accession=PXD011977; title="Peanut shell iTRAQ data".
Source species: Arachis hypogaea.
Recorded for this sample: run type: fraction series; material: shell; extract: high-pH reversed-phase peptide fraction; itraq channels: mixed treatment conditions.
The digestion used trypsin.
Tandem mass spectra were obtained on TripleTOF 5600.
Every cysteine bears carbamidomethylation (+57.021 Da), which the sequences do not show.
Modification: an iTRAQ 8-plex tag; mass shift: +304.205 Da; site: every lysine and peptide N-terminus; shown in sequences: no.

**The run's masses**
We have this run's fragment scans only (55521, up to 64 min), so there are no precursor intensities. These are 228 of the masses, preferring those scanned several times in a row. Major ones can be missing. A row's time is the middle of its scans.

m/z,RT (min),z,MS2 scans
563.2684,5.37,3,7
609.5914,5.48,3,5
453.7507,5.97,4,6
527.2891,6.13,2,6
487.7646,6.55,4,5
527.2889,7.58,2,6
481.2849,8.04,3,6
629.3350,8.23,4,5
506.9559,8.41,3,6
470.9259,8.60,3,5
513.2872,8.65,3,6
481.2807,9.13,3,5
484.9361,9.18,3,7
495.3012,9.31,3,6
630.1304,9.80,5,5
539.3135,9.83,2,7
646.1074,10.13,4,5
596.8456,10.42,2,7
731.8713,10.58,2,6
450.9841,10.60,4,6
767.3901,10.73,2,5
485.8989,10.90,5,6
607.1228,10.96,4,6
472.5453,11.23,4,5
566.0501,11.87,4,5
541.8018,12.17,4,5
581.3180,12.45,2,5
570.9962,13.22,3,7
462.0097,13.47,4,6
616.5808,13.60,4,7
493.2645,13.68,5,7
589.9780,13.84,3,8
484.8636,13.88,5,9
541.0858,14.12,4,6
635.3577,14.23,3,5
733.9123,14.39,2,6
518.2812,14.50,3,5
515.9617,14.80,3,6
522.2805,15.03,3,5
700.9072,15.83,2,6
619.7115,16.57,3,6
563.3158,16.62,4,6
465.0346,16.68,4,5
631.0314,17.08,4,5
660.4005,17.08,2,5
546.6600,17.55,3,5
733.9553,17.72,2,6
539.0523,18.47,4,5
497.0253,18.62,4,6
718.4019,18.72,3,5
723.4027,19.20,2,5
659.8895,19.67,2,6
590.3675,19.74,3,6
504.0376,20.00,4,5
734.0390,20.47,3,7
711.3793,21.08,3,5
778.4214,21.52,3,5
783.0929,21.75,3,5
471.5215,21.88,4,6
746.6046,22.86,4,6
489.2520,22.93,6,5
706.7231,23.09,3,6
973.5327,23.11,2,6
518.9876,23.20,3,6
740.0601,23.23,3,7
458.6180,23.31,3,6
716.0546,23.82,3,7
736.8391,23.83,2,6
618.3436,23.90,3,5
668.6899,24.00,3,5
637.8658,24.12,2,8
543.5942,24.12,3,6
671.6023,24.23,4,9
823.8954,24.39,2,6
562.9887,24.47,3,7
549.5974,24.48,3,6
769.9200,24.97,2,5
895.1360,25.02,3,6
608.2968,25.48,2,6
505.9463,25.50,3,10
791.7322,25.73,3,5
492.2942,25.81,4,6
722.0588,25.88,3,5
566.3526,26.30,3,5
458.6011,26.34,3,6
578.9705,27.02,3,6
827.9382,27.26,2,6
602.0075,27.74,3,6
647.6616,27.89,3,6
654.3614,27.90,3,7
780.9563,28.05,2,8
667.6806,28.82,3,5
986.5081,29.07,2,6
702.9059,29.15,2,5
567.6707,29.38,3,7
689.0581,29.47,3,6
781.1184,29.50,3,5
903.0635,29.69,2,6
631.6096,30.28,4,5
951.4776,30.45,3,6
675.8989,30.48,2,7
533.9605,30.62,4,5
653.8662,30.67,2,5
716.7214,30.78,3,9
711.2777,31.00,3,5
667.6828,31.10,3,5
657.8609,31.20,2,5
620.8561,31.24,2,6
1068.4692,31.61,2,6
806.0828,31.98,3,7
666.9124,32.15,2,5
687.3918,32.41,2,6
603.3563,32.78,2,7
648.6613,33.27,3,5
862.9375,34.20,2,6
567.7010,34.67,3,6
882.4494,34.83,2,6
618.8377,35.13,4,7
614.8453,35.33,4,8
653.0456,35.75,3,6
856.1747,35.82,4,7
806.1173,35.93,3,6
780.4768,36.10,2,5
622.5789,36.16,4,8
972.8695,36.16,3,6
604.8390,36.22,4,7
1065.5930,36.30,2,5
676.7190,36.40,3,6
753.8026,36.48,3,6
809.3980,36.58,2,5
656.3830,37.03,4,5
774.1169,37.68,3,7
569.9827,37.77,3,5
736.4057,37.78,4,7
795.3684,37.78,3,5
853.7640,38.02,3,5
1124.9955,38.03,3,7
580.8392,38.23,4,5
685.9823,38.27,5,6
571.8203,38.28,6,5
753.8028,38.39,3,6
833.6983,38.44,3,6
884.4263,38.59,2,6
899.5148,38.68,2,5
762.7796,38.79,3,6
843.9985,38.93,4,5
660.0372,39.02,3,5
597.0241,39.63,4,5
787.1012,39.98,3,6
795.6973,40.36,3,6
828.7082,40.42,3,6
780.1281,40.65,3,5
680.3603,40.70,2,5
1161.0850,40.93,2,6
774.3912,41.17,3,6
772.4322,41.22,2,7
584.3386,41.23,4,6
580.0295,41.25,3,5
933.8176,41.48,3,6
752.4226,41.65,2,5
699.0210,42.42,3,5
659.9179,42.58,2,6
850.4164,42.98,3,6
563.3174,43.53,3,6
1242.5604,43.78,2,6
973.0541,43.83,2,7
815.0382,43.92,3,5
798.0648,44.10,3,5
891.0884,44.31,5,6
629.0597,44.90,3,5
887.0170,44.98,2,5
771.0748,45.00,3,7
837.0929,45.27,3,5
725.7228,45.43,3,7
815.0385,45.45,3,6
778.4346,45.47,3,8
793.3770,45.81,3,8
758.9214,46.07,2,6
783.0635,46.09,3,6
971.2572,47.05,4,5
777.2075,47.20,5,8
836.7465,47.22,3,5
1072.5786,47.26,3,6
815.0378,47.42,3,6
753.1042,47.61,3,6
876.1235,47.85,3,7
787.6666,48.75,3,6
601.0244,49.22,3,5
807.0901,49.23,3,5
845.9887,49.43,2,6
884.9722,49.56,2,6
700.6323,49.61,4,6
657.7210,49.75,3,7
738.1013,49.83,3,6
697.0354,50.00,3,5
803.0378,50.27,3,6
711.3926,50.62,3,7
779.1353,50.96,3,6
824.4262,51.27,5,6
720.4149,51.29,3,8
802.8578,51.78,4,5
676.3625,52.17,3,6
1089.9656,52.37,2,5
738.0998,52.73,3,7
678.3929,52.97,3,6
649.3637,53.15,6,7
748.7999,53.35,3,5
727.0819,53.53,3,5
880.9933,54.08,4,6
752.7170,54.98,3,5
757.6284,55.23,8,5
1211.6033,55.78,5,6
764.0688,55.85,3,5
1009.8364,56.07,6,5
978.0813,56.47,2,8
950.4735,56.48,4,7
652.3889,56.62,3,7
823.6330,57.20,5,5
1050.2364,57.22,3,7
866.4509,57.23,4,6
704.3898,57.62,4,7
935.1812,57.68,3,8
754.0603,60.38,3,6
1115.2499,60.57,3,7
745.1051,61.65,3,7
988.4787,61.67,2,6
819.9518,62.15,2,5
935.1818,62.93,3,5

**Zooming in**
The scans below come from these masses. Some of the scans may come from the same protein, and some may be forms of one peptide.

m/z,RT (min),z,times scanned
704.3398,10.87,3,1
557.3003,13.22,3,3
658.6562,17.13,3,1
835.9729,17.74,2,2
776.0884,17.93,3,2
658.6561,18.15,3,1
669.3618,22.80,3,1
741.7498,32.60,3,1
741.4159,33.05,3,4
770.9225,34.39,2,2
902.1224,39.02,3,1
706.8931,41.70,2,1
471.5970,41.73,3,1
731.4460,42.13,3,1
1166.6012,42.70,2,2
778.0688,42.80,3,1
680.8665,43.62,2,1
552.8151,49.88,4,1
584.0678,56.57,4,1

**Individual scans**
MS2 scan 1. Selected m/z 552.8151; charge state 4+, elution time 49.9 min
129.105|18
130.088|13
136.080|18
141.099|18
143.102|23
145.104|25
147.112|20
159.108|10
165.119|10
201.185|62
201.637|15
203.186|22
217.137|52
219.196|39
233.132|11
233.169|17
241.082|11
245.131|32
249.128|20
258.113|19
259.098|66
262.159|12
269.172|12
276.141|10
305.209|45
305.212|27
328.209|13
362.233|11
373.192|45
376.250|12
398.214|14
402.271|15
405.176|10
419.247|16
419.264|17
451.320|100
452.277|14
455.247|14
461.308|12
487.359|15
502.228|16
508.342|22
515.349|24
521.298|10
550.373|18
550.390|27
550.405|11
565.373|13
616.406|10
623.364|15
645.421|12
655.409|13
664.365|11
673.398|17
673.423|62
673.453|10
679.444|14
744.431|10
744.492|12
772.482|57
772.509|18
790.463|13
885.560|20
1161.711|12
Proposed peptides:
* FLTGSVVFSTLEDGK (90%)
Protein: Serine aminopeptidase S33 domain-containing protein (Ahy_B06g081144, A0A444YK88)
Peak annotations:
129.105|18 <unassigned>
130.088|13 <unassigned>
136.080|18 <unassigned>
141.099|18 <unassigned>
143.102|23 <unassigned>
145.104|25 <unassigned>
147.112|20 <unassigned>
159.108|10 <unassigned>
165.119|10 <unassigned>
201.185|62 <unassigned>
201.637|15 <unassigned>
203.186|22 <unassigned>
217.137|52 <unassigned>
219.196|39 <unassigned>
233.132|11 <unassigned>
233.169|17 <unassigned>
241.082|11 <unassigned>
245.131|32 <unassigned>
249.128|20 <unassigned>
258.113|19 <unassigned>
259.098|66 <unassigned>
262.159|12 <unassigned>
269.172|12 <unassigned>
276.141|10 <unassigned>
305.209|45 <unassigned>
305.212|27 <tag ion>
328.209|13 <unassigned>
362.233|11 <unassigned>
373.192|45 <unassigned>
376.250|12 <unassigned>
398.214|14 <unassigned>
402.271|15 <unassigned>
405.176|10 <unassigned>
419.247|16 <unassigned>
419.264|17 <unassigned>
451.320|100 <y1>
452.277|14 <b1>
455.247|14 <unassigned>
461.308|12 <unassigned>
487.359|15 <unassigned>
502.228|16 <unassigned>
508.342|22 <y2>
515.349|24 <unassigned>
521.298|10 <unassigned>
550.373|18 <unassigned>
550.390|27 <unassigned>
550.405|11 <unassigned>
565.373|13 <b2>
616.406|10 <unassigned>
623.364|15 <y3>
645.421|12 <unassigned>
655.409|13 <unassigned>
664.365|11 <unassigned>
673.398|17 <unassigned>
673.423|62 <unassigned>
673.453|10 <unassigned>
679.444|14 <unassigned>
744.431|10 <unassigned>
744.492|12 <unassigned>
772.482|57 <unassigned>
772.509|18 <unassigned>
790.463|13 <unassigned>
885.560|20 <unassigned>
1161.711|12 <unassigned>

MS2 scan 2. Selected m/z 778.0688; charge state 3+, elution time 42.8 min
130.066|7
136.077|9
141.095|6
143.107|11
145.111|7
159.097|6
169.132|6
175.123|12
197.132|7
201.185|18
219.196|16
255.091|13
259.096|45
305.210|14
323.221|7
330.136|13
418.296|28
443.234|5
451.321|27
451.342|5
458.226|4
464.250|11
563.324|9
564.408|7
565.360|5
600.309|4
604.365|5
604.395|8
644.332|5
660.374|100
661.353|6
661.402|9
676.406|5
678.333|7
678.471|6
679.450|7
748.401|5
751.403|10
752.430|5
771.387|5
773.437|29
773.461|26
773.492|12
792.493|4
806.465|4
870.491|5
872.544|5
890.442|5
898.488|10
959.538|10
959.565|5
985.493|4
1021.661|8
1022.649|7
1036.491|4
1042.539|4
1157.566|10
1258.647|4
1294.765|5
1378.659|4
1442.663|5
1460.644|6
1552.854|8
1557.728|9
Proposed peptides:
* IWM(+15.99)FSGDTDSVIPVTSTR (50%)
* IWM(+15.99)FSGDTDSVLPVTSTR (50%)
Protein: Carboxypeptidase (Ahy_A01g001402, A0A445EN51)
Peak annotations for the first candidate:
130.066|7 <unassigned>
136.077|9 <unassigned>
141.095|6 <unassigned>
143.107|11 <unassigned>
145.111|7 <unassigned>
159.097|6 <unassigned>
169.132|6 <unassigned>
175.123|12 <unassigned>
197.132|7 <unassigned>
201.185|18 <unassigned>
219.196|16 <unassigned>
255.091|13 <unassigned>
259.096|45 <unassigned>
305.210|14 <unassigned>
323.221|7 <unassigned>
330.136|13 <unassigned>
418.296|28 <b1>
443.234|5 <unassigned>
451.321|27 <unassigned>
451.342|5 <unassigned>
458.226|4 <unassigned>
464.250|11 <y4>
563.324|9 <y5>
564.408|7 <unassigned>
565.360|5 <unassigned>
600.309|4 <unassigned>
604.365|5 <b2>
604.395|8 <unassigned>
644.332|5 <unassigned>
660.374|100 <y6>
661.353|6 <unassigned>
661.402|9 <unassigned>
676.406|5 <unassigned>
678.333|7 <unassigned>
678.471|6 <unassigned>
679.450|7 <unassigned>
748.401|5 <unassigned>
751.403|10 <b3>
752.430|5 <unassigned>
771.387|5 <unassigned>
773.437|29 <unassigned>
773.461|26 <y7>
773.492|12 <unassigned>
792.493|4 <unassigned>
806.465|4 <unassigned>
870.491|5 <a4>
872.544|5 <unassigned>
890.442|5 <unassigned>
898.488|10 <b4>
959.538|10 <unassigned>
959.565|5 <y9>
985.493|4 <b5>
1021.661|8 <unassigned>
1022.649|7 <unassigned>
1036.491|4 <unassigned>
1042.539|4 <b6>
1157.566|10 <b7>
1258.647|4 <unassigned>
1294.765|5 <unassigned>
1378.659|4 <unassigned>
1442.663|5 <b10-H2O>
1460.644|6 <b10>
1552.854|8 <unassigned>
1557.728|9 <unassigned>

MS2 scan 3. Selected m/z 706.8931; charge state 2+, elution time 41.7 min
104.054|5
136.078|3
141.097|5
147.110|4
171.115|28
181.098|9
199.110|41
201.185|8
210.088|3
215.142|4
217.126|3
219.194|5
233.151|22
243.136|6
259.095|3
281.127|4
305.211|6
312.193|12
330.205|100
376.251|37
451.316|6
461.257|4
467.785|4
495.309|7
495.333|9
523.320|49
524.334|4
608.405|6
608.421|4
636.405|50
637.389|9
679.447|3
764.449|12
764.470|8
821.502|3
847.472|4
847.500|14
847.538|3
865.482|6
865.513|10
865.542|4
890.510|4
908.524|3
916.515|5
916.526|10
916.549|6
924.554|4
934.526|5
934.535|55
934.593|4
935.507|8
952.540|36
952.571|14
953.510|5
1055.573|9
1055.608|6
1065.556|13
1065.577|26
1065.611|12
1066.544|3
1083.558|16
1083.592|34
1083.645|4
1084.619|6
Proposed peptides:
* AFIAGTSMPTL (99%)
Protein: Carboxypeptidase (Ahy_A01g001402, A0A445EN51)
Peak annotations:
104.054|5 <immonium M>
136.078|3 <unassigned>
141.097|5 <unassigned>
147.110|4 <unassigned>
171.115|28 <int PT-CO>
181.098|9 <int PT-H2O>
199.110|41 <int PT>
201.185|8 <unassigned>
210.088|3 <unassigned>
215.142|4 <y2-H2O>
217.126|3 <unassigned>
219.194|5 <unassigned>
233.151|22 <y2>
243.136|6 <unassigned>
259.095|3 <unassigned>
281.127|4 <unassigned>
305.211|6 <unassigned>
312.193|12 <y3-H2O>
330.205|100 <y3>
376.251|37 <b1>
451.316|6 <unassigned>
461.257|4 <unassigned>
467.785|4 <unassigned>
495.309|7 <unassigned>
495.333|9 <a2>
523.320|49 <b2>
524.334|4 <unassigned>
608.405|6 <a3>
608.421|4 <unassigned>
636.405|50 <b3>
637.389|9 <unassigned>
679.447|3 <unassigned>
764.449|12 <unassigned>
764.470|8 <b5>
821.502|3 <unassigned>
847.472|4 <unassigned>
847.500|14 <b6-H2O>
847.538|3 <unassigned>
865.482|6 <unassigned>
865.513|10 <b6>
865.542|4 <unassigned>
890.510|4 <unassigned>
908.524|3 <unassigned>
916.515|5 <unassigned>
916.526|10 <unassigned>
916.549|6 <unassigned>
924.554|4 <a7>
934.526|5 <b7-H2O>
934.535|55 <unassigned>
934.593|4 <unassigned>
935.507|8 <unassigned>
952.540|36 <b7>
952.571|14 <unassigned>
953.510|5 <unassigned>
1055.573|9 <unassigned>
1055.608|6 <unassigned>
1065.556|13 <unassigned>
1065.577|26 <b8-H2O>
1065.611|12 <unassigned>
1066.544|3 <unassigned>
1083.558|16 <unassigned>
1083.592|34 <b8>
1083.645|4 <unassigned>
1084.619|6 <unassigned>

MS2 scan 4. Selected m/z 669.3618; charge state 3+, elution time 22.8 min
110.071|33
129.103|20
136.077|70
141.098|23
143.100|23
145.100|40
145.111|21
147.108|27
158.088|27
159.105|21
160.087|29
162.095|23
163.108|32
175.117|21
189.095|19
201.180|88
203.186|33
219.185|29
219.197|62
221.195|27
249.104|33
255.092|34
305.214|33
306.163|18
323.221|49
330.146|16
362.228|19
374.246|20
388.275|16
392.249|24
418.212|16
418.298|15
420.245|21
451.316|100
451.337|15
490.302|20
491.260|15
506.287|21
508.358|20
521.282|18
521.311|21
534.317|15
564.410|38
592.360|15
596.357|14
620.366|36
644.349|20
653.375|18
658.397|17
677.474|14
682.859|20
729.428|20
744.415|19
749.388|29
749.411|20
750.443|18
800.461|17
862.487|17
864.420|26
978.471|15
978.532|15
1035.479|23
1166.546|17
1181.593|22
Proposed peptides:
* SEVEN(+0.98)NMGYLLK (90%)
* SEVENN(+0.98)MGYLLK (5%)
Protein: Serine aminopeptidase S33 domain-containing protein (Ahy_B06g081144, A0A444YK88)
Peak annotations for the first candidate:
110.071|33 <unassigned>
129.103|20 <unassigned>
136.077|70 <immonium Y>
141.098|23 <unassigned>
143.100|23 <unassigned>
145.100|40 <unassigned>
145.111|21 <unassigned>
147.108|27 <unassigned>
158.088|27 <unassigned>
159.105|21 <unassigned>
160.087|29 <unassigned>
162.095|23 <unassigned>
163.108|32 <unassigned>
175.117|21 <unassigned>
189.095|19 <unassigned>
201.180|88 <unassigned>
203.186|33 <unassigned>
219.185|29 <unassigned>
219.197|62 <unassigned>
221.195|27 <unassigned>
249.104|33 <unassigned>
255.092|34 <unassigned>
305.214|33 <tag ion>
306.163|18 <unassigned>
323.221|49 <unassigned>
330.146|16 <unassigned>
362.228|19 <unassigned>
374.246|20 <unassigned>
388.275|16 <unassigned>
392.249|24 <b1>
418.212|16 <unassigned>
418.298|15 <unassigned>
420.245|21 <unassigned>
451.316|100 <y1>
451.337|15 <unassigned>
490.302|20 <unassigned>
491.260|15 <unassigned>
506.287|21 <y6-NH3^2>
508.358|20 <unassigned>
521.282|18 <b2>
521.311|21 <unassigned>
534.317|15 <unassigned>
564.410|38 <y2>
592.360|15 <a3>
596.357|14 <unassigned>
620.366|36 <b3>
644.349|20 <unassigned>
653.375|18 <unassigned>
658.397|17 <unassigned>
677.474|14 <y3>
682.859|20 <unassigned>
729.428|20 <unassigned>
744.415|19 <unassigned>
749.388|29 <b4>
749.411|20 <unassigned>
750.443|18 <unassigned>
800.461|17 <unassigned>
862.487|17 <unassigned>
864.420|26 <b5>
978.471|15 <b6>
978.532|15 <unassigned>
1035.479|23 <unassigned>
1166.546|17 <b8>
1181.593|22 <unassigned>

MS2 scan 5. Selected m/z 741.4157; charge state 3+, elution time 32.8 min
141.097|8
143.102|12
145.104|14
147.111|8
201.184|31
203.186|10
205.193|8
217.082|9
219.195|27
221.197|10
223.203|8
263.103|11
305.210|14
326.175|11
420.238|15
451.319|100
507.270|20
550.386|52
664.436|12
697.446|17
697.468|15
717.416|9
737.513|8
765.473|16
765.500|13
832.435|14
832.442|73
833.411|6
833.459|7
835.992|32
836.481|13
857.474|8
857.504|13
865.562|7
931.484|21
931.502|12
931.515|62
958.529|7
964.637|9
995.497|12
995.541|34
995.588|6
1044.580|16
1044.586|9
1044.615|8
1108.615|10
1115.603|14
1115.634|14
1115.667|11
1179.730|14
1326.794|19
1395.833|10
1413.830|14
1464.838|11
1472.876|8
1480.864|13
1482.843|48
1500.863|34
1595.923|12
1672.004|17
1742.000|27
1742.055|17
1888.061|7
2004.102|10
Proposed peptides:
* DSPLDVIAINDTGGVK (90%)
Protein: Glyceraldehyde-3-phosphate dehydrogenase (F8UX79)
Peak annotations:
141.097|8 <unassigned>
143.102|12 <unassigned>
145.104|14 <unassigned>
147.111|8 <unassigned>
201.184|31 <unassigned>
203.186|10 <unassigned>
205.193|8 <unassigned>
217.082|9 <unassigned>
219.195|27 <unassigned>
221.197|10 <unassigned>
223.203|8 <unassigned>
263.103|11 <unassigned>
305.210|14 <tag ion>
326.175|11 <unassigned>
420.238|15 <b1>
451.319|100 <y1>
507.270|20 <b2>
550.386|52 <y2>
664.436|12 <y4>
697.446|17 <unassigned>
697.468|15 <unassigned>
717.416|9 <b4>
737.513|8 <unassigned>
765.473|16 <y5>
765.500|13 <unassigned>
832.435|14 <b5>
832.442|73 <unassigned>
833.411|6 <unassigned>
833.459|7 <unassigned>
835.992|32 <unassigned>
836.481|13 <unassigned>
857.474|8 <unassigned>
857.504|13 <unassigned>
865.562|7 <unassigned>
931.484|21 <unassigned>
931.502|12 <b6>
931.515|62 <unassigned>
958.529|7 <unassigned>
964.637|9 <unassigned>
995.497|12 <unassigned>
995.541|34 <unassigned>
995.588|6 <unassigned>
1044.580|16 <unassigned>
1044.586|9 <b7>
1044.615|8 <unassigned>
1108.615|10 <unassigned>
1115.603|14 <unassigned>
1115.634|14 <b8>
1115.667|11 <unassigned>
1179.730|14 <unassigned>
1326.794|19 <unassigned>
1395.833|10 <unassigned>
1413.830|14 <unassigned>
1464.838|11 <unassigned>
1472.876|8 <unassigned>
1480.864|13 <unassigned>
1482.843|48 <unassigned>
1500.863|34 <unassigned>
1595.923|12 <unassigned>
1672.004|17 <unassigned>
1742.000|27 <unassigned>
1742.055|17 <unassigned>
1888.061|7 <unassigned>
2004.102|10 <unassigned>

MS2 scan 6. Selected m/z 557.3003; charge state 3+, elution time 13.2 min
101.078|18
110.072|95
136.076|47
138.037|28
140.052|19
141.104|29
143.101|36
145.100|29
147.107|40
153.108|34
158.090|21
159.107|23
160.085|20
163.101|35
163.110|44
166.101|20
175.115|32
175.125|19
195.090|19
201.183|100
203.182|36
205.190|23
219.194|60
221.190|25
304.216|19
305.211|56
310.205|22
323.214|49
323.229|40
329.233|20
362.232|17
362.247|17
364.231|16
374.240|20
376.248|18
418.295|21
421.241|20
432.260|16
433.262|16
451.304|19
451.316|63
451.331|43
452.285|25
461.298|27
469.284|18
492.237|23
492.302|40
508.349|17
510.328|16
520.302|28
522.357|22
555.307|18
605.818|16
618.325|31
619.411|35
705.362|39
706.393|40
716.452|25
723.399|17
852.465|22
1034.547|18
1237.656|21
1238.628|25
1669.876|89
Proposed peptides:
* FRDEISGEVASR (90%)
Protein: Serine aminopeptidase S33 domain-containing protein (Ahy_B06g081144, A0A444YK88)
Peak annotations:
101.078|18 <unassigned>
110.072|95 <unassigned>
136.076|47 <unassigned>
138.037|28 <unassigned>
140.052|19 <unassigned>
141.104|29 <unassigned>
143.101|36 <unassigned>
145.100|29 <unassigned>
147.107|40 <unassigned>
153.108|34 <unassigned>
158.090|21 <y1-NH3>
159.107|23 <unassigned>
160.085|20 <unassigned>
163.101|35 <unassigned>
163.110|44 <unassigned>
166.101|20 <unassigned>
175.115|32 <unassigned>
175.125|19 <unassigned>
195.090|19 <unassigned>
201.183|100 <unassigned>
203.182|36 <unassigned>
205.190|23 <unassigned>
219.194|60 <unassigned>
221.190|25 <unassigned>
304.216|19 <unassigned>
305.211|56 <unassigned>
310.205|22 <unassigned>
323.214|49 <unassigned>
323.229|40 <unassigned>
329.233|20 <unassigned>
362.232|17 <unassigned>
362.247|17 <unassigned>
364.231|16 <unassigned>
374.240|20 <unassigned>
376.248|18 <unassigned>
418.295|21 <unassigned>
421.241|20 <unassigned>
432.260|16 <y4>
433.262|16 <unassigned>
451.304|19 <unassigned>
451.316|63 <unassigned>
451.331|43 <unassigned>
452.285|25 <b1>
461.298|27 <unassigned>
469.284|18 <unassigned>
492.237|23 <unassigned>
492.302|40 <unassigned>
508.349|17 <unassigned>
510.328|16 <unassigned>
520.302|28 <unassigned>
522.357|22 <unassigned>
555.307|18 <b7^2>
605.818|16 <unassigned>
618.325|31 <y6>
619.411|35 <unassigned>
705.362|39 <y7>
706.393|40 <b3-NH3>
716.452|25 <unassigned>
723.399|17 <b3>
852.465|22 <b4>
1034.547|18 <b6-H2O>
1237.656|21 <unassigned>
1238.628|25 <b8>
1669.876|89 <unassigned>

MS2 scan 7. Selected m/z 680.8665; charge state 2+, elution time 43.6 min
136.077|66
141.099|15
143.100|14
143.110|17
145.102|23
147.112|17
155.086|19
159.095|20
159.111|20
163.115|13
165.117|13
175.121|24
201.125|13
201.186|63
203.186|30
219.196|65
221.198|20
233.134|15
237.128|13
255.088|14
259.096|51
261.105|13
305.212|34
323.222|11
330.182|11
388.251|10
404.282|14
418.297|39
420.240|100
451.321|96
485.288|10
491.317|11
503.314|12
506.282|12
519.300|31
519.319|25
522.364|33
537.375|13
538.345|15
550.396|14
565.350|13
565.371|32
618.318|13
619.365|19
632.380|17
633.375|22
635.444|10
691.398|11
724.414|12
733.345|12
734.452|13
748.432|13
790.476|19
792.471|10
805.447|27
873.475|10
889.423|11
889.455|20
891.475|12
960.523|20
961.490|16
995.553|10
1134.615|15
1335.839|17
Proposed peptides: no reliable match

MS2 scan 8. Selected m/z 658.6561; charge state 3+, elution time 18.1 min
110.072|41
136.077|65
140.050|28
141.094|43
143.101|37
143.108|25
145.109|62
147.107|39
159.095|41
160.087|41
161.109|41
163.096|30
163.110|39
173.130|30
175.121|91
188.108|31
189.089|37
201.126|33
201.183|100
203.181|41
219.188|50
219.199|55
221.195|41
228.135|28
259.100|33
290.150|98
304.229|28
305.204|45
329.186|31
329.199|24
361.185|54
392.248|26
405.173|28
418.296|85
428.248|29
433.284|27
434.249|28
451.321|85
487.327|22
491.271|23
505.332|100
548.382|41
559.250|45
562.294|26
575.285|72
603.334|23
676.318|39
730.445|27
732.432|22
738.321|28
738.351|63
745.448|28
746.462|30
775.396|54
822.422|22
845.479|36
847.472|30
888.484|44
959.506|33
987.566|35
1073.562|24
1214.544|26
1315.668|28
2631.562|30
Proposed peptides:
* ISPQDNNYYGLN(+0.98)DR (99%)
Protein: K Homology domain-containing protein (Ahy_A09g042730, A0A444XRP0)
Peak annotations:
110.072|41 <unassigned>
136.077|65 <immonium Y>
140.050|28 <unassigned>
141.094|43 <unassigned>
143.101|37 <unassigned>
143.108|25 <unassigned>
145.109|62 <unassigned>
147.107|39 <unassigned>
159.095|41 <unassigned>
160.087|41 <unassigned>
161.109|41 <unassigned>
163.096|30 <unassigned>
163.110|39 <unassigned>
173.130|30 <unassigned>
175.121|91 <y1>
188.108|31 <unassigned>
189.089|37 <unassigned>
201.126|33 <unassigned>
201.183|100 <unassigned>
203.181|41 <unassigned>
219.188|50 <unassigned>
219.199|55 <unassigned>
221.195|41 <unassigned>
228.135|28 <unassigned>
259.100|33 <unassigned>
290.150|98 <y2>
304.229|28 <unassigned>
305.204|45 <unassigned>
329.186|31 <unassigned>
329.199|24 <unassigned>
361.185|54 <unassigned>
392.248|26 <unassigned>
405.173|28 <y3>
418.296|85 <b1>
428.248|29 <unassigned>
433.284|27 <unassigned>
434.249|28 <unassigned>
451.321|85 <unassigned>
487.327|22 <b2-H2O>
491.271|23 <unassigned>
505.332|100 <b2>
548.382|41 <unassigned>
559.250|45 <unassigned>
562.294|26 <unassigned>
575.285|72 <y5>
603.334|23 <unassigned>
676.318|39 <unassigned>
730.445|27 <b4>
732.432|22 <unassigned>
738.321|28 <unassigned>
738.351|63 <y6>
745.448|28 <unassigned>
746.462|30 <unassigned>
775.396|54 <unassigned>
822.422|22 <unassigned>
845.479|36 <b5>
847.472|30 <unassigned>
888.484|44 <unassigned>
959.506|33 <b6>
987.566|35 <unassigned>
1073.562|24 <b7>
1214.544|26 <unassigned>
1315.668|28 <unassigned>
2631.562|30 <unassigned>

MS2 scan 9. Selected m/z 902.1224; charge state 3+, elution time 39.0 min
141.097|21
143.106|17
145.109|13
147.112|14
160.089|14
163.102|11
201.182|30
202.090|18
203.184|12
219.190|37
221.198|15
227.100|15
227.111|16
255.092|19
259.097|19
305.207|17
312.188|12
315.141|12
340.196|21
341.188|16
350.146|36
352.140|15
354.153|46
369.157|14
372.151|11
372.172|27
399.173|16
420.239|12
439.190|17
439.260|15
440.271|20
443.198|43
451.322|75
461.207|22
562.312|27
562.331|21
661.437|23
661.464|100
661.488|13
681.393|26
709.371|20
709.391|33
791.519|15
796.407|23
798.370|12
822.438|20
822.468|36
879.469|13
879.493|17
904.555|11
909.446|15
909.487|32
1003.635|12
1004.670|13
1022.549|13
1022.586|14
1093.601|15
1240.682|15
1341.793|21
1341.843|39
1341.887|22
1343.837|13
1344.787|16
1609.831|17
Proposed peptides: unknown

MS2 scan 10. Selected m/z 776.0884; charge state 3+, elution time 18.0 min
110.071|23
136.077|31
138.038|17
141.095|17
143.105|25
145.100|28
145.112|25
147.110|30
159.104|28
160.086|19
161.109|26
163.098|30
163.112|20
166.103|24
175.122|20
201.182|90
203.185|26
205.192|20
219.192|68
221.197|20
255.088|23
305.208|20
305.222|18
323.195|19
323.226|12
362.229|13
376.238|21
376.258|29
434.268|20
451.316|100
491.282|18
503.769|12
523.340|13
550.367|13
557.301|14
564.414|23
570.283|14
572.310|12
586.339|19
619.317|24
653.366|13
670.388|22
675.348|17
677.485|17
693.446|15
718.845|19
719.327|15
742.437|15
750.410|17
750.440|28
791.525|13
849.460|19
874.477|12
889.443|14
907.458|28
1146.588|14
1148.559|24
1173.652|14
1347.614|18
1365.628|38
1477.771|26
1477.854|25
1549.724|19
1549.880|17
Proposed peptides:
* GSHYTGVEDDAVNIIK (99%)
Protein: Protein kinase domain-containing protein (Ahy_A09g044432, A0A445BK40)
Peak annotations:
110.071|23 <immonium H>
136.077|31 <immonium Y>
138.038|17 <unassigned>
141.095|17 <unassigned>
143.105|25 <unassigned>
145.100|28 <unassigned>
145.112|25 <unassigned>
147.110|30 <unassigned>
159.104|28 <unassigned>
160.086|19 <unassigned>
161.109|26 <unassigned>
163.098|30 <unassigned>
163.112|20 <unassigned>
166.103|24 <unassigned>
175.122|20 <unassigned>
201.182|90 <unassigned>
203.185|26 <unassigned>
205.192|20 <unassigned>
219.192|68 <unassigned>
221.197|20 <unassigned>
255.088|23 <unassigned>
305.208|20 <unassigned>
305.222|18 <unassigned>
323.195|19 <unassigned>
323.226|12 <unassigned>
362.229|13 <b1>
376.238|21 <unassigned>
376.258|29 <unassigned>
434.268|20 <unassigned>
451.316|100 <y1>
491.282|18 <unassigned>
503.769|12 <b7^2>
523.340|13 <unassigned>
550.367|13 <unassigned>
557.301|14 <unassigned>
564.414|23 <unassigned>
570.283|14 <unassigned>
572.310|12 <unassigned>
586.339|19 <unassigned>
619.317|24 <unassigned>
653.366|13 <unassigned>
670.388|22 <unassigned>
675.348|17 <unassigned>
677.485|17 <y3>
693.446|15 <unassigned>
718.845|19 <b11^2>
719.327|15 <unassigned>
742.437|15 <unassigned>
750.410|17 <unassigned>
750.440|28 <unassigned>
791.525|13 <y4>
849.460|19 <unassigned>
874.477|12 <unassigned>
889.443|14 <b6-H2O>
907.458|28 <b6>
1146.588|14 <unassigned>
1148.559|24 <unassigned>
1173.652|14 <unassigned>
1347.614|18 <b10-H2O>
1365.628|38 <b10>
1477.771|26 <unassigned>
1477.854|25 <unassigned>
1549.724|19 <unassigned>
1549.880|17 <unassigned>

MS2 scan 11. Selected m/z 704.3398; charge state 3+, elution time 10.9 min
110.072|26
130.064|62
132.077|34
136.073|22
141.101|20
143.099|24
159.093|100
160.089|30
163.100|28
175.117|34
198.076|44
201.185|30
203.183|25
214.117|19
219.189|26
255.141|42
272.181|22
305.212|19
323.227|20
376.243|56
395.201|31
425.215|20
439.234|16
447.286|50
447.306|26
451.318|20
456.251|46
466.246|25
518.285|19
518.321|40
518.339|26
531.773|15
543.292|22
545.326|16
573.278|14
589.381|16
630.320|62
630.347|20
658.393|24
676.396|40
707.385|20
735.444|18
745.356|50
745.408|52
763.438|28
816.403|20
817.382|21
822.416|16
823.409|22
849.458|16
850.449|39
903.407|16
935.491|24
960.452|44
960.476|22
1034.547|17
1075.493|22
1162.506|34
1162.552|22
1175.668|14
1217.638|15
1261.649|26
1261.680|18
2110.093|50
Proposed peptides:
* AAAASSWSN(+0.98)GSADSSPSPR (90%)
Protein: dynamin GTPase (Ahy_A08g040720, A0A445C0J8)
Peak annotations:
110.072|26 <unassigned>
130.064|62 <unassigned>
132.077|34 <unassigned>
136.073|22 <unassigned>
141.101|20 <unassigned>
143.099|24 <unassigned>
159.093|100 <immonium W>
160.089|30 <unassigned>
163.100|28 <unassigned>
175.117|34 <y1>
198.076|44 <unassigned>
201.185|30 <unassigned>
203.183|25 <unassigned>
214.117|19 <int AAA>
219.189|26 <unassigned>
255.141|42 <y2-NH3>
272.181|22 <unassigned>
305.212|19 <tag ion>
323.227|20 <unassigned>
376.243|56 <b1>
395.201|31 <unassigned>
425.215|20 <unassigned>
439.234|16 <y4-NH3>
447.286|50 <b2>
447.306|26 <unassigned>
451.318|20 <unassigned>
456.251|46 <y4>
466.246|25 <unassigned>
518.285|19 <unassigned>
518.321|40 <b3>
518.339|26 <unassigned>
531.773|15 <unassigned>
543.292|22 <y5>
545.326|16 <unassigned>
573.278|14 <unassigned>
589.381|16 <unassigned>
630.320|62 <y6>
630.347|20 <unassigned>
658.393|24 <b5-H2O>
676.396|40 <b5>
707.385|20 <unassigned>
735.444|18 <unassigned>
745.356|50 <y7>
745.408|52 <b6-H2O>
763.438|28 <b6>
816.403|20 <unassigned>
817.382|21 <unassigned>
822.416|16 <unassigned>
823.409|22 <unassigned>
849.458|16 <unassigned>
850.449|39 <unassigned>
903.407|16 <y9>
935.491|24 <unassigned>
960.452|44 <y10>
960.476|22 <unassigned>
1034.547|17 <unassigned>
1075.493|22 <unassigned>
1162.506|34 <y12>
1162.552|22 <unassigned>
1175.668|14 <unassigned>
1217.638|15 <unassigned>
1261.649|26 <unassigned>
1261.680|18 <unassigned>
2110.093|50 <unassigned>

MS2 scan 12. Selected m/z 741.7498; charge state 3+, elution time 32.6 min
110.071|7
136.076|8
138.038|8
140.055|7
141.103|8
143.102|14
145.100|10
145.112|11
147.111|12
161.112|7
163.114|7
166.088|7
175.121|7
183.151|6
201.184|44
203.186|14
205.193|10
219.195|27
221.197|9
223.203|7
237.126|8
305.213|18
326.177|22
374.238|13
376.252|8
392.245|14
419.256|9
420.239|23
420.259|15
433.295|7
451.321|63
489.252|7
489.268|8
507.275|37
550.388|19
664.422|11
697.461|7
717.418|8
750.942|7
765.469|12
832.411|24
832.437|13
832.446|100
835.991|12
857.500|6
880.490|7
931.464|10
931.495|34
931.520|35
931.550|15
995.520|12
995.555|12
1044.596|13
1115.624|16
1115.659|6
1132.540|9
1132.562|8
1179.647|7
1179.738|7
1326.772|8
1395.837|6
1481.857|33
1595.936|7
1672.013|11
Compared with scan 5, the neutral mass is about 1.00 Da heavier. Shared peaks include that scan's b5, b6, b7, b8, y1, y2, y4 and y5.
Proposed peptides:
* DSPLDVIAIN(+0.98)DTGGVK (98%)
Protein: Glyceraldehyde-3-phosphate dehydrogenase (F8UX79)
Peak annotations:
110.071|7 <unassigned>
136.076|8 <unassigned>
138.038|8 <unassigned>
140.055|7 <unassigned>
141.103|8 <unassigned>
143.102|14 <unassigned>
145.100|10 <unassigned>
145.112|11 <unassigned>
147.111|12 <unassigned>
161.112|7 <unassigned>
163.114|7 <unassigned>
166.088|7 <unassigned>
175.121|7 <unassigned>
183.151|6 <unassigned>
201.184|44 <unassigned>
203.186|14 <unassigned>
205.193|10 <unassigned>
219.195|27 <unassigned>
221.197|9 <unassigned>
223.203|7 <unassigned>
237.126|8 <unassigned>
305.213|18 <tag ion>
326.177|22 <unassigned>
374.238|13 <y5-H2O^2>
376.252|8 <unassigned>
392.245|14 <a1>
419.256|9 <unassigned>
420.239|23 <b1>
420.259|15 <unassigned>
433.295|7 <unassigned>
451.321|63 <y1>
489.252|7 <unassigned>
489.268|8 <b2-H2O>
507.275|37 <b2>
550.388|19 <y2>
664.422|11 <y4>
697.461|7 <unassigned>
717.418|8 <b4>
750.942|7 <unassigned>
765.469|12 <y5>
832.411|24 <unassigned>
832.437|13 <b5>
832.446|100 <unassigned>
835.991|12 <unassigned>
857.500|6 <unassigned>
880.490|7 <y6>
931.464|10 <unassigned>
931.495|34 <b6>
931.520|35 <unassigned>
931.550|15 <unassigned>
995.520|12 <y7>
995.555|12 <unassigned>
1044.596|13 <b7>
1115.624|16 <b8>
1115.659|6 <unassigned>
1132.540|9 <unassigned>
1132.562|8 <unassigned>
1179.647|7 <y9>
1179.738|7 <unassigned>
1326.772|8 <unassigned>
1395.837|6 <unassigned>
1481.857|33 <unassigned>
1595.936|7 <unassigned>
1672.013|11 <unassigned>

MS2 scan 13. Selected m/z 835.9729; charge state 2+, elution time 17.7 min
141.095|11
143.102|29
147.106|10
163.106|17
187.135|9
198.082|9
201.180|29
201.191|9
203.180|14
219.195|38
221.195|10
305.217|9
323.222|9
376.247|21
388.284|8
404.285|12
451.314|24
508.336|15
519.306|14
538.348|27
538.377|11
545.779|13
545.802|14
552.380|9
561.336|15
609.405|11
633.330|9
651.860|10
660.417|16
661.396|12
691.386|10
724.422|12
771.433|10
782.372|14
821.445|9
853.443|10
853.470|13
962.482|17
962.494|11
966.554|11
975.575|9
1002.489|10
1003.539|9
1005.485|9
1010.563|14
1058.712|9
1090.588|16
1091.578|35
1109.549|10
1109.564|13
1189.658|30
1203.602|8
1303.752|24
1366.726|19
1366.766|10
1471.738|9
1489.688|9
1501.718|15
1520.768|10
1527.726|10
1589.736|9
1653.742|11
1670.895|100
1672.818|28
Proposed peptides: no reliable match

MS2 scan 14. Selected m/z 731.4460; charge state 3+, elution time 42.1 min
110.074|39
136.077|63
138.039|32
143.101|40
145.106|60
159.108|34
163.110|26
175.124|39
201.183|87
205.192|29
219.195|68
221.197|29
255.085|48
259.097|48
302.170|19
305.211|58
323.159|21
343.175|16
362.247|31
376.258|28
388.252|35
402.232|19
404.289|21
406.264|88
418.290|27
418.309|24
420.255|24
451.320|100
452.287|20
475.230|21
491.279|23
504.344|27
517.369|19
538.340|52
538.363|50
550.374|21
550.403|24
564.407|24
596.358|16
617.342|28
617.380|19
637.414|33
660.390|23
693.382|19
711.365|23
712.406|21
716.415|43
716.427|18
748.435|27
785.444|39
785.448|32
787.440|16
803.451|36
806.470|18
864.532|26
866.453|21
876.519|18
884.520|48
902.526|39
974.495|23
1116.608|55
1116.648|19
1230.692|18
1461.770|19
Proposed peptides:
* TPNVSVVDLVVQVSK (99%)
Protein: Glyceraldehyde-3-phosphate dehydrogenase (F8UX79)
Peak annotations:
110.074|39 <unassigned>
136.077|63 <unassigned>
138.039|32 <unassigned>
143.101|40 <unassigned>
145.106|60 <unassigned>
159.108|34 <unassigned>
163.110|26 <unassigned>
175.124|39 <unassigned>
201.183|87 <unassigned>
205.192|29 <unassigned>
219.195|68 <unassigned>
221.197|29 <unassigned>
255.085|48 <unassigned>
259.097|48 <unassigned>
302.170|19 <unassigned>
305.211|58 <tag ion>
323.159|21 <unassigned>
343.175|16 <unassigned>
362.247|31 <unassigned>
376.258|28 <unassigned>
388.252|35 <unassigned>
402.232|19 <unassigned>
404.289|21 <unassigned>
406.264|88 <b1>
418.290|27 <unassigned>
418.309|24 <unassigned>
420.255|24 <unassigned>
451.320|100 <y1>
452.287|20 <unassigned>
475.230|21 <unassigned>
491.279|23 <unassigned>
504.344|27 <unassigned>
517.369|19 <unassigned>
538.340|52 <y2>
538.363|50 <unassigned>
550.374|21 <unassigned>
550.403|24 <unassigned>
564.407|24 <unassigned>
596.358|16 <y8^2>
617.342|28 <b3>
617.380|19 <unassigned>
637.414|33 <y3>
660.390|23 <unassigned>
693.382|19 <unassigned>
711.365|23 <unassigned>
712.406|21 <unassigned>
716.415|43 <unassigned>
716.427|18 <b4>
748.435|27 <y4-NH3>
785.444|39 <unassigned>
785.448|32 <b5-H2O>
787.440|16 <unassigned>
803.451|36 <b5>
806.470|18 <unassigned>
864.532|26 <y5>
866.453|21 <unassigned>
876.519|18 <unassigned>
884.520|48 <b6-H2O>
902.526|39 <b6>
974.495|23 <unassigned>
1116.608|55 <b8>
1116.648|19 <unassigned>
1230.692|18 <unassigned>
1461.770|19 <unassigned>

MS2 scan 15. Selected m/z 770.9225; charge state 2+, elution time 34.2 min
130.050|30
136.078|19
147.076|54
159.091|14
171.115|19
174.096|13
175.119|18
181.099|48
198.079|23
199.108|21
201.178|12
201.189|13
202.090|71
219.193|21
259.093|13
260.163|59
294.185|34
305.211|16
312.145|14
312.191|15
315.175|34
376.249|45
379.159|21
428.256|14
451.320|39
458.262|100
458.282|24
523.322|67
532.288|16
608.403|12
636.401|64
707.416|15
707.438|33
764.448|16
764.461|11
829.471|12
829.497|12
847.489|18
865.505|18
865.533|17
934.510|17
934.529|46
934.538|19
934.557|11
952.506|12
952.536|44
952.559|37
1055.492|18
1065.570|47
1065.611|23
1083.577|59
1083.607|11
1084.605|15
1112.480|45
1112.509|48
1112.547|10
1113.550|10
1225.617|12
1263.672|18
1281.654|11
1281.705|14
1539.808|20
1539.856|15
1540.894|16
Against scan 3, this peptide measures about 128.06 Da heavier. The peaks in common include that scan's b1, b2, b3, b5, b6, b7 and b8. Moved by the same mass: that scan's y3 to 458.262 (y4 here).
Proposed peptides:
* AFIAGTSMPTLQ (99%)
Protein: Carboxypeptidase (Ahy_A01g001402, A0A445EN51)
Peak annotations:
130.050|30 <y1-NH3>
136.078|19 <unassigned>
147.076|54 <y1>
159.091|14 <unassigned>
171.115|19 <unassigned>
174.096|13 <unassigned>
175.119|18 <unassigned>
181.099|48 <int PT-H2O>
198.079|23 <unassigned>
199.108|21 <int PT>
201.178|12 <unassigned>
201.189|13 <unassigned>
202.090|71 <unassigned>
219.193|21 <unassigned>
259.093|13 <unassigned>
260.163|59 <y2>
294.185|34 <unassigned>
305.211|16 <tag ion>
312.145|14 <unassigned>
312.191|15 <int PTL>
315.175|34 <unassigned>
376.249|45 <b1>
379.159|21 <unassigned>
428.256|14 <unassigned>
451.320|39 <unassigned>
458.262|100 <y4>
458.282|24 <unassigned>
523.322|67 <b2>
532.288|16 <unassigned>
608.403|12 <a3>
636.401|64 <b3>
707.416|15 <unassigned>
707.438|33 <b4>
764.448|16 <unassigned>
764.461|11 <b5>
829.471|12 <unassigned>
829.497|12 <unassigned>
847.489|18 <b6-H2O>
865.505|18 <b6>
865.533|17 <unassigned>
934.510|17 <unassigned>
934.529|46 <b7-H2O>
934.538|19 <unassigned>
934.557|11 <unassigned>
952.506|12 <unassigned>
952.536|44 <b7>
952.559|37 <unassigned>
1055.492|18 <unassigned>
1065.570|47 <b8-H2O>
1065.611|23 <unassigned>
1083.577|59 <b8>
1083.607|11 <unassigned>
1084.605|15 <unassigned>
1112.480|45 <unassigned>
1112.509|48 <unassigned>
1112.547|10 <unassigned>
1113.550|10 <unassigned>
1225.617|12 <unassigned>
1263.672|18 <b10-H2O>
1281.654|11 <unassigned>
1281.705|14 <unassigned>
1539.808|20 <unassigned>
1539.856|15 <unassigned>
1540.894|16 <unassigned>

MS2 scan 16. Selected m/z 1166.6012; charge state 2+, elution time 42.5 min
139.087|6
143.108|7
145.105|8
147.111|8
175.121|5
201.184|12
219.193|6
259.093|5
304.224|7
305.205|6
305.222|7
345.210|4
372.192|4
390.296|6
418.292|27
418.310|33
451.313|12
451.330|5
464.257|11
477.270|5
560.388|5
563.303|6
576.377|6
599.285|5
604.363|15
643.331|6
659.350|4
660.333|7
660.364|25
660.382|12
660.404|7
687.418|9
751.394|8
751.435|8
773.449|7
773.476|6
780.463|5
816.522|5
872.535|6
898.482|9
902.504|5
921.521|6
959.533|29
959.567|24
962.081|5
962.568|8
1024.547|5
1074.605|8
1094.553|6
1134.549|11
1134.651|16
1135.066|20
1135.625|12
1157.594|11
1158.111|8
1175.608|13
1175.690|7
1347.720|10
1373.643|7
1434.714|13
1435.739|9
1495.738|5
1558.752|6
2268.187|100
Proposed peptides:
* IWM(+15.99)FSGDTDSVIPVTSTR (45%)
* IWM(+15.99)FSGDTDSVLPVTSTR (45%)
Protein: Carboxypeptidase (Ahy_A01g001402, A0A445EN51)
Peak annotations for the first candidate:
139.087|6 <unassigned>
143.108|7 <unassigned>
145.105|8 <unassigned>
147.111|8 <unassigned>
175.121|5 <y1>
201.184|12 <unassigned>
219.193|6 <unassigned>
259.093|5 <unassigned>
304.224|7 <unassigned>
305.205|6 <unassigned>
305.222|7 <unassigned>
345.210|4 <unassigned>
372.192|4 <unassigned>
390.296|6 <a1>
418.292|27 <b1>
418.310|33 <unassigned>
451.313|12 <unassigned>
451.330|5 <unassigned>
464.257|11 <unassigned>
477.270|5 <unassigned>
560.388|5 <unassigned>
563.303|6 <unassigned>
576.377|6 <a2>
599.285|5 <unassigned>
604.363|15 <unassigned>
643.331|6 <y6-NH3>
659.350|4 <unassigned>
660.333|7 <unassigned>
660.364|25 <y6>
660.382|12 <unassigned>
660.404|7 <unassigned>
687.418|9 <b3-CH4SO>
751.394|8 <unassigned>
751.435|8 <unassigned>
773.449|7 <y7>
773.476|6 <unassigned>
780.463|5 <unassigned>
816.522|5 <unassigned>
872.535|6 <y8>
898.482|9 <b4>
902.504|5 <unassigned>
921.521|6 <b5-CH4SO>
959.533|29 <unassigned>
959.567|24 <y9>
962.081|5 <unassigned>
962.568|8 <unassigned>
1024.547|5 <unassigned>
1074.605|8 <unassigned>
1094.553|6 <unassigned>
1134.549|11 <unassigned>
1134.651|16 <unassigned>
1135.066|20 <unassigned>
1135.625|12 <unassigned>
1157.594|11 <p-H2O^2>
1158.111|8 <unassigned>
1175.608|13 <y11>
1175.690|7 <unassigned>
1347.720|10 <unassigned>
1373.643|7 <b9>
1434.714|13 <y14>
1435.739|9 <unassigned>
1495.738|5 <b11-CH4SO>
1558.752|6 <unassigned>
2268.187|100 <unassigned>

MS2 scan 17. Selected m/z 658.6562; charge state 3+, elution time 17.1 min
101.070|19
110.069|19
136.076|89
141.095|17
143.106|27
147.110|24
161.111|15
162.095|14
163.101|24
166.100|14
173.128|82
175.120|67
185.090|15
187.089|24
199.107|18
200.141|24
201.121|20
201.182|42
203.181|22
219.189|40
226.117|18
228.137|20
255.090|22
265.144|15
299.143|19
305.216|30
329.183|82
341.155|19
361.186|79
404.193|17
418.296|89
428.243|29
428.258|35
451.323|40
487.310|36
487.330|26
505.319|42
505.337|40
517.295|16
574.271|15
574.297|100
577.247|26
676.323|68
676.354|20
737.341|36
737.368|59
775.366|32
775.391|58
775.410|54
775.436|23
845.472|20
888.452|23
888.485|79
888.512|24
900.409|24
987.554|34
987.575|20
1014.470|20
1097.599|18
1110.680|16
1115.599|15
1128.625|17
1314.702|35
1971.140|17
The same precursor as scan 8. A modification may sit on another residue here, which would move the fragments between the two sites. Shared peaks include that scan's b1, b2, b5 and y1.
Proposed peptides:
* ISPQDN(+0.98)NYYGLNDR (85%)
* ISPQDNNYYGLNDR via the M+1 peak (10%)
Protein: K Homology domain-containing protein (Ahy_A09g042730, A0A444XRP0)
Peak annotations for the first candidate:
101.070|19 <immonium Q>
110.069|19 <unassigned>
136.076|89 <immonium Y>
141.095|17 <unassigned>
143.106|27 <unassigned>
147.110|24 <unassigned>
161.111|15 <unassigned>
162.095|14 <unassigned>
163.101|24 <unassigned>
166.100|14 <unassigned>
173.128|82 <unassigned>
175.120|67 <y1>
185.090|15 <unassigned>
187.089|24 <unassigned>
199.107|18 <unassigned>
200.141|24 <unassigned>
201.121|20 <unassigned>
201.182|42 <unassigned>
203.181|22 <unassigned>
219.189|40 <unassigned>
226.117|18 <unassigned>
228.137|20 <unassigned>
255.090|22 <unassigned>
265.144|15 <unassigned>
299.143|19 <unassigned>
305.216|30 <tag ion>
329.183|82 <unassigned>
341.155|19 <unassigned>
361.186|79 <unassigned>
404.193|17 <y3>
418.296|89 <b1>
428.243|29 <unassigned>
428.258|35 <unassigned>
451.323|40 <unassigned>
487.310|36 <unassigned>
487.330|26 <b2-H2O>
505.319|42 <unassigned>
505.337|40 <b2>
517.295|16 <unassigned>
574.271|15 <unassigned>
574.297|100 <y5>
577.247|26 <unassigned>
676.323|68 <unassigned>
676.354|20 <unassigned>
737.341|36 <unassigned>
737.368|59 <y6>
775.366|32 <unassigned>
775.391|58 <unassigned>
775.410|54 <unassigned>
775.436|23 <unassigned>
845.472|20 <b5>
888.452|23 <unassigned>
888.485|79 <unassigned>
888.512|24 <unassigned>
900.409|24 <unassigned>
987.554|34 <unassigned>
987.575|20 <unassigned>
1014.470|20 <y8>
1097.599|18 <unassigned>
1110.680|16 <unassigned>
1115.599|15 <unassigned>
1128.625|17 <unassigned>
1314.702|35 <unassigned>
1971.140|17 <unassigned>

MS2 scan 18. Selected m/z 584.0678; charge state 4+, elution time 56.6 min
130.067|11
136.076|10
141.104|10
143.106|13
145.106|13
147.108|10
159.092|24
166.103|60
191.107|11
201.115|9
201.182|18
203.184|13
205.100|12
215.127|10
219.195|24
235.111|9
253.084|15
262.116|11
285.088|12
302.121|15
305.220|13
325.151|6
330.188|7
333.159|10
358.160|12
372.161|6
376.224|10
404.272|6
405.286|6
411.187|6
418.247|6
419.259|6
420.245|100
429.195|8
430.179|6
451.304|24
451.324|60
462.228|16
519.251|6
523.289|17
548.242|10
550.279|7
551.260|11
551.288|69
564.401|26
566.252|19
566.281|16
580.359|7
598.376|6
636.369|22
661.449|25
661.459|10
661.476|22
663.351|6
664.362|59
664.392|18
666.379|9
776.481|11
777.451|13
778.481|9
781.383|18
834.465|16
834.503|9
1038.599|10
Proposed peptides:
* DMIIGFGAWDFDPLK (99%)
Protein: AB hydrolase-1 domain-containing protein (Ahy_B07g087042, A0A444YB73)
Peak annotations:
130.067|11 <unassigned>
136.076|10 <unassigned>
141.104|10 <unassigned>
143.106|13 <unassigned>
145.106|13 <unassigned>
147.108|10 <unassigned>
159.092|24 <immonium W>
166.103|60 <unassigned>
191.107|11 <unassigned>
201.115|9 <unassigned>
201.182|18 <unassigned>
203.184|13 <unassigned>
205.100|12 <int GF>
215.127|10 <unassigned>
219.195|24 <unassigned>
235.111|9 <unassigned>
253.084|15 <unassigned>
262.116|11 <unassigned>
285.088|12 <unassigned>
302.121|15 <unassigned>
305.220|13 <unassigned>
325.151|6 <unassigned>
330.188|7 <unassigned>
333.159|10 <int GFGA>
358.160|12 <unassigned>
372.161|6 <unassigned>
376.224|10 <unassigned>
404.272|6 <unassigned>
405.286|6 <unassigned>
411.187|6 <unassigned>
418.247|6 <unassigned>
419.259|6 <unassigned>
420.245|100 <b1>
429.195|8 <unassigned>
430.179|6 <unassigned>
451.304|24 <unassigned>
451.324|60 <y1>
462.228|16 <unassigned>
519.251|6 <unassigned>
523.289|17 <a2>
548.242|10 <unassigned>
550.279|7 <unassigned>
551.260|11 <unassigned>
551.288|69 <b2>
564.401|26 <y2>
566.252|19 <unassigned>
566.281|16 <unassigned>
580.359|7 <unassigned>
598.376|6 <unassigned>
636.369|22 <a3>
661.449|25 <unassigned>
661.459|10 <y3>
661.476|22 <unassigned>
663.351|6 <unassigned>
664.362|59 <b3>
664.392|18 <unassigned>
666.379|9 <unassigned>
776.481|11 <y4>
777.451|13 <b4>
778.481|9 <unassigned>
781.383|18 <unassigned>
834.465|16 <b5>
834.503|9 <unassigned>
1038.599|10 <unassigned>

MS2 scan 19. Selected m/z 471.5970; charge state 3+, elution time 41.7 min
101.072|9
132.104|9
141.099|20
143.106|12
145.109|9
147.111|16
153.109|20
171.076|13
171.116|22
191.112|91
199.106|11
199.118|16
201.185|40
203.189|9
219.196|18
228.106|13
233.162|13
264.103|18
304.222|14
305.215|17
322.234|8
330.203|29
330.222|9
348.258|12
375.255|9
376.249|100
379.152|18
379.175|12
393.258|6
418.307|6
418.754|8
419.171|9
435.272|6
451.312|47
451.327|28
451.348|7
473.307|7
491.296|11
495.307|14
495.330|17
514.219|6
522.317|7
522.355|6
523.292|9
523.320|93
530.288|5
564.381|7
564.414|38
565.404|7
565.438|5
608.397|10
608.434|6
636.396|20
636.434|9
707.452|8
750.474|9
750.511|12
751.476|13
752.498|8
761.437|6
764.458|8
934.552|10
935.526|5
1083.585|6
The same neutral mass as scan 3, in a different charge state and at about the same time. Shared peaks include scan 3's b1, b2, b3, b5, b8 and y3.
Proposed peptides:
* AFIAGTSMPTL (99%)
Protein: Carboxypeptidase (Ahy_A01g001402, A0A445EN51)
Peak annotations:
101.072|9 <unassigned>
132.104|9 <y1>
141.099|20 <unassigned>
143.106|12 <unassigned>
145.109|9 <unassigned>
147.111|16 <unassigned>
153.109|20 <unassigned>
171.076|13 <unassigned>
171.116|22 <unassigned>
191.112|91 <unassigned>
199.106|11 <unassigned>
199.118|16 <unassigned>
201.185|40 <unassigned>
203.189|9 <unassigned>
219.196|18 <unassigned>
228.106|13 <unassigned>
233.162|13 <unassigned>
264.103|18 <unassigned>
304.222|14 <unassigned>
305.215|17 <tag ion>
322.234|8 <unassigned>
330.203|29 <y3>
330.222|9 <unassigned>
348.258|12 <a1>
375.255|9 <unassigned>
376.249|100 <b1>
379.152|18 <unassigned>
379.175|12 <unassigned>
393.258|6 <unassigned>
418.307|6 <unassigned>
418.754|8 <unassigned>
419.171|9 <unassigned>
435.272|6 <unassigned>
451.312|47 <unassigned>
451.327|28 <unassigned>
451.348|7 <unassigned>
473.307|7 <unassigned>
491.296|11 <unassigned>
495.307|14 <unassigned>
495.330|17 <a2>
514.219|6 <unassigned>
522.317|7 <unassigned>
522.355|6 <unassigned>
523.292|9 <unassigned>
523.320|93 <b2>
530.288|5 <unassigned>
564.381|7 <unassigned>
564.414|38 <unassigned>
565.404|7 <unassigned>
565.438|5 <unassigned>
608.397|10 <a3>
608.434|6 <unassigned>
636.396|20 <b3>
636.434|9 <unassigned>
707.452|8 <b4>
750.474|9 <unassigned>
750.511|12 <unassigned>
751.476|13 <unassigned>
752.498|8 <unassigned>
761.437|6 <unassigned>
764.458|8 <b5>
934.552|10 <unassigned>
935.526|5 <unassigned>
1083.585|6 <b8>

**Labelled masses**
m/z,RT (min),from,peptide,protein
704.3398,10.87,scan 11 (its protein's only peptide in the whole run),AAAASSWSN(+0.98)GSADSSPSPR,dynamin GTPase (A0A445C0J8) (rests on one peptide)
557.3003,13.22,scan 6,FRDEISGEVASR,Serine aminopeptidase S33 domain-containing protein (A0A444YK88)
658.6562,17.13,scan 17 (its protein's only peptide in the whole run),ISPQDN(+0.98)NYYGLNDR,K Homology domain-containing protein (A0A444XRP0) (rests on one peptide)
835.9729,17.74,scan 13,not assigned,-
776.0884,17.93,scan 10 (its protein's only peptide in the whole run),GSHYTGVEDDAVNIIK,Protein kinase domain-containing protein (A0A445BK40) (rests on one peptide)
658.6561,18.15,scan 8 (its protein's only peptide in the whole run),ISPQDNNYYGLN(+0.98)DR,K Homology domain-containing protein (A0A444XRP0) (rests on one peptide)
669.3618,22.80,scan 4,SEVEN(+0.98)NMGYLLK (site uncertain),Serine aminopeptidase S33 domain-containing protein (A0A444YK88)
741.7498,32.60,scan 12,DSPLDVIAIN(+0.98)DTGGVK,Glyceraldehyde-3-phosphate dehydrogenase (F8UX79)
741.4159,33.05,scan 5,DSPLDVIAINDTGGVK,Glyceraldehyde-3-phosphate dehydrogenase (F8UX79)
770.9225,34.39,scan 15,AFIAGTSMPTLQ,Carboxypeptidase (A0A445EN51)
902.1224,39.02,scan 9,not assigned,-
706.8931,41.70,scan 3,AFIAGTSMPTL,Carboxypeptidase (A0A445EN51)
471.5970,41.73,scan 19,AFIAGTSMPTL,Carboxypeptidase (A0A445EN51)
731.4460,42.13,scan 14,TPNVSVVDLVVQVSK,Glyceraldehyde-3-phosphate dehydrogenase (F8UX79)
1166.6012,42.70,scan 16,IWM(+15.99)FSGDTDSVIPVTSTR (I or L uncertain),Carboxypeptidase (A0A445EN51)
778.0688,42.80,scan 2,IWM(+15.99)FSGDTDSVIPVTSTR (I or L uncertain),Carboxypeptidase (A0A445EN51)
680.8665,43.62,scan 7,not assigned,-
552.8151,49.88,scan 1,FLTGSVVFSTLEDGK,Serine aminopeptidase S33 domain-containing protein (A0A444YK88)
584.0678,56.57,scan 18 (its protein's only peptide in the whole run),DMIIGFGAWDFDPLK,AB hydrolase-1 domain-containing protein (A0A444YB73) (rests on one peptide)

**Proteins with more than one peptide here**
- Scans 1, 4 and 6: 3 peptides of Serine aminopeptidase S33 domain-containing protein (Ahy_B06g081144, A0A444YK88). These scans cover residues 437-451, 622-633 and 680-691 of its 724 residues.
- Scans 2, 3, 15, 16 and 19: 3 peptides of Carboxypeptidase (Ahy_A01g001402, A0A445EN51). These scans cover residues 374-391 and 450-461 of its 466 residues.
- Scans 5, 12 and 14: 2 peptides of Glyceraldehyde-3-phosphate dehydrogenase (F8UX79). These scans cover residues 94-109 and 306-320 of its 405 residues.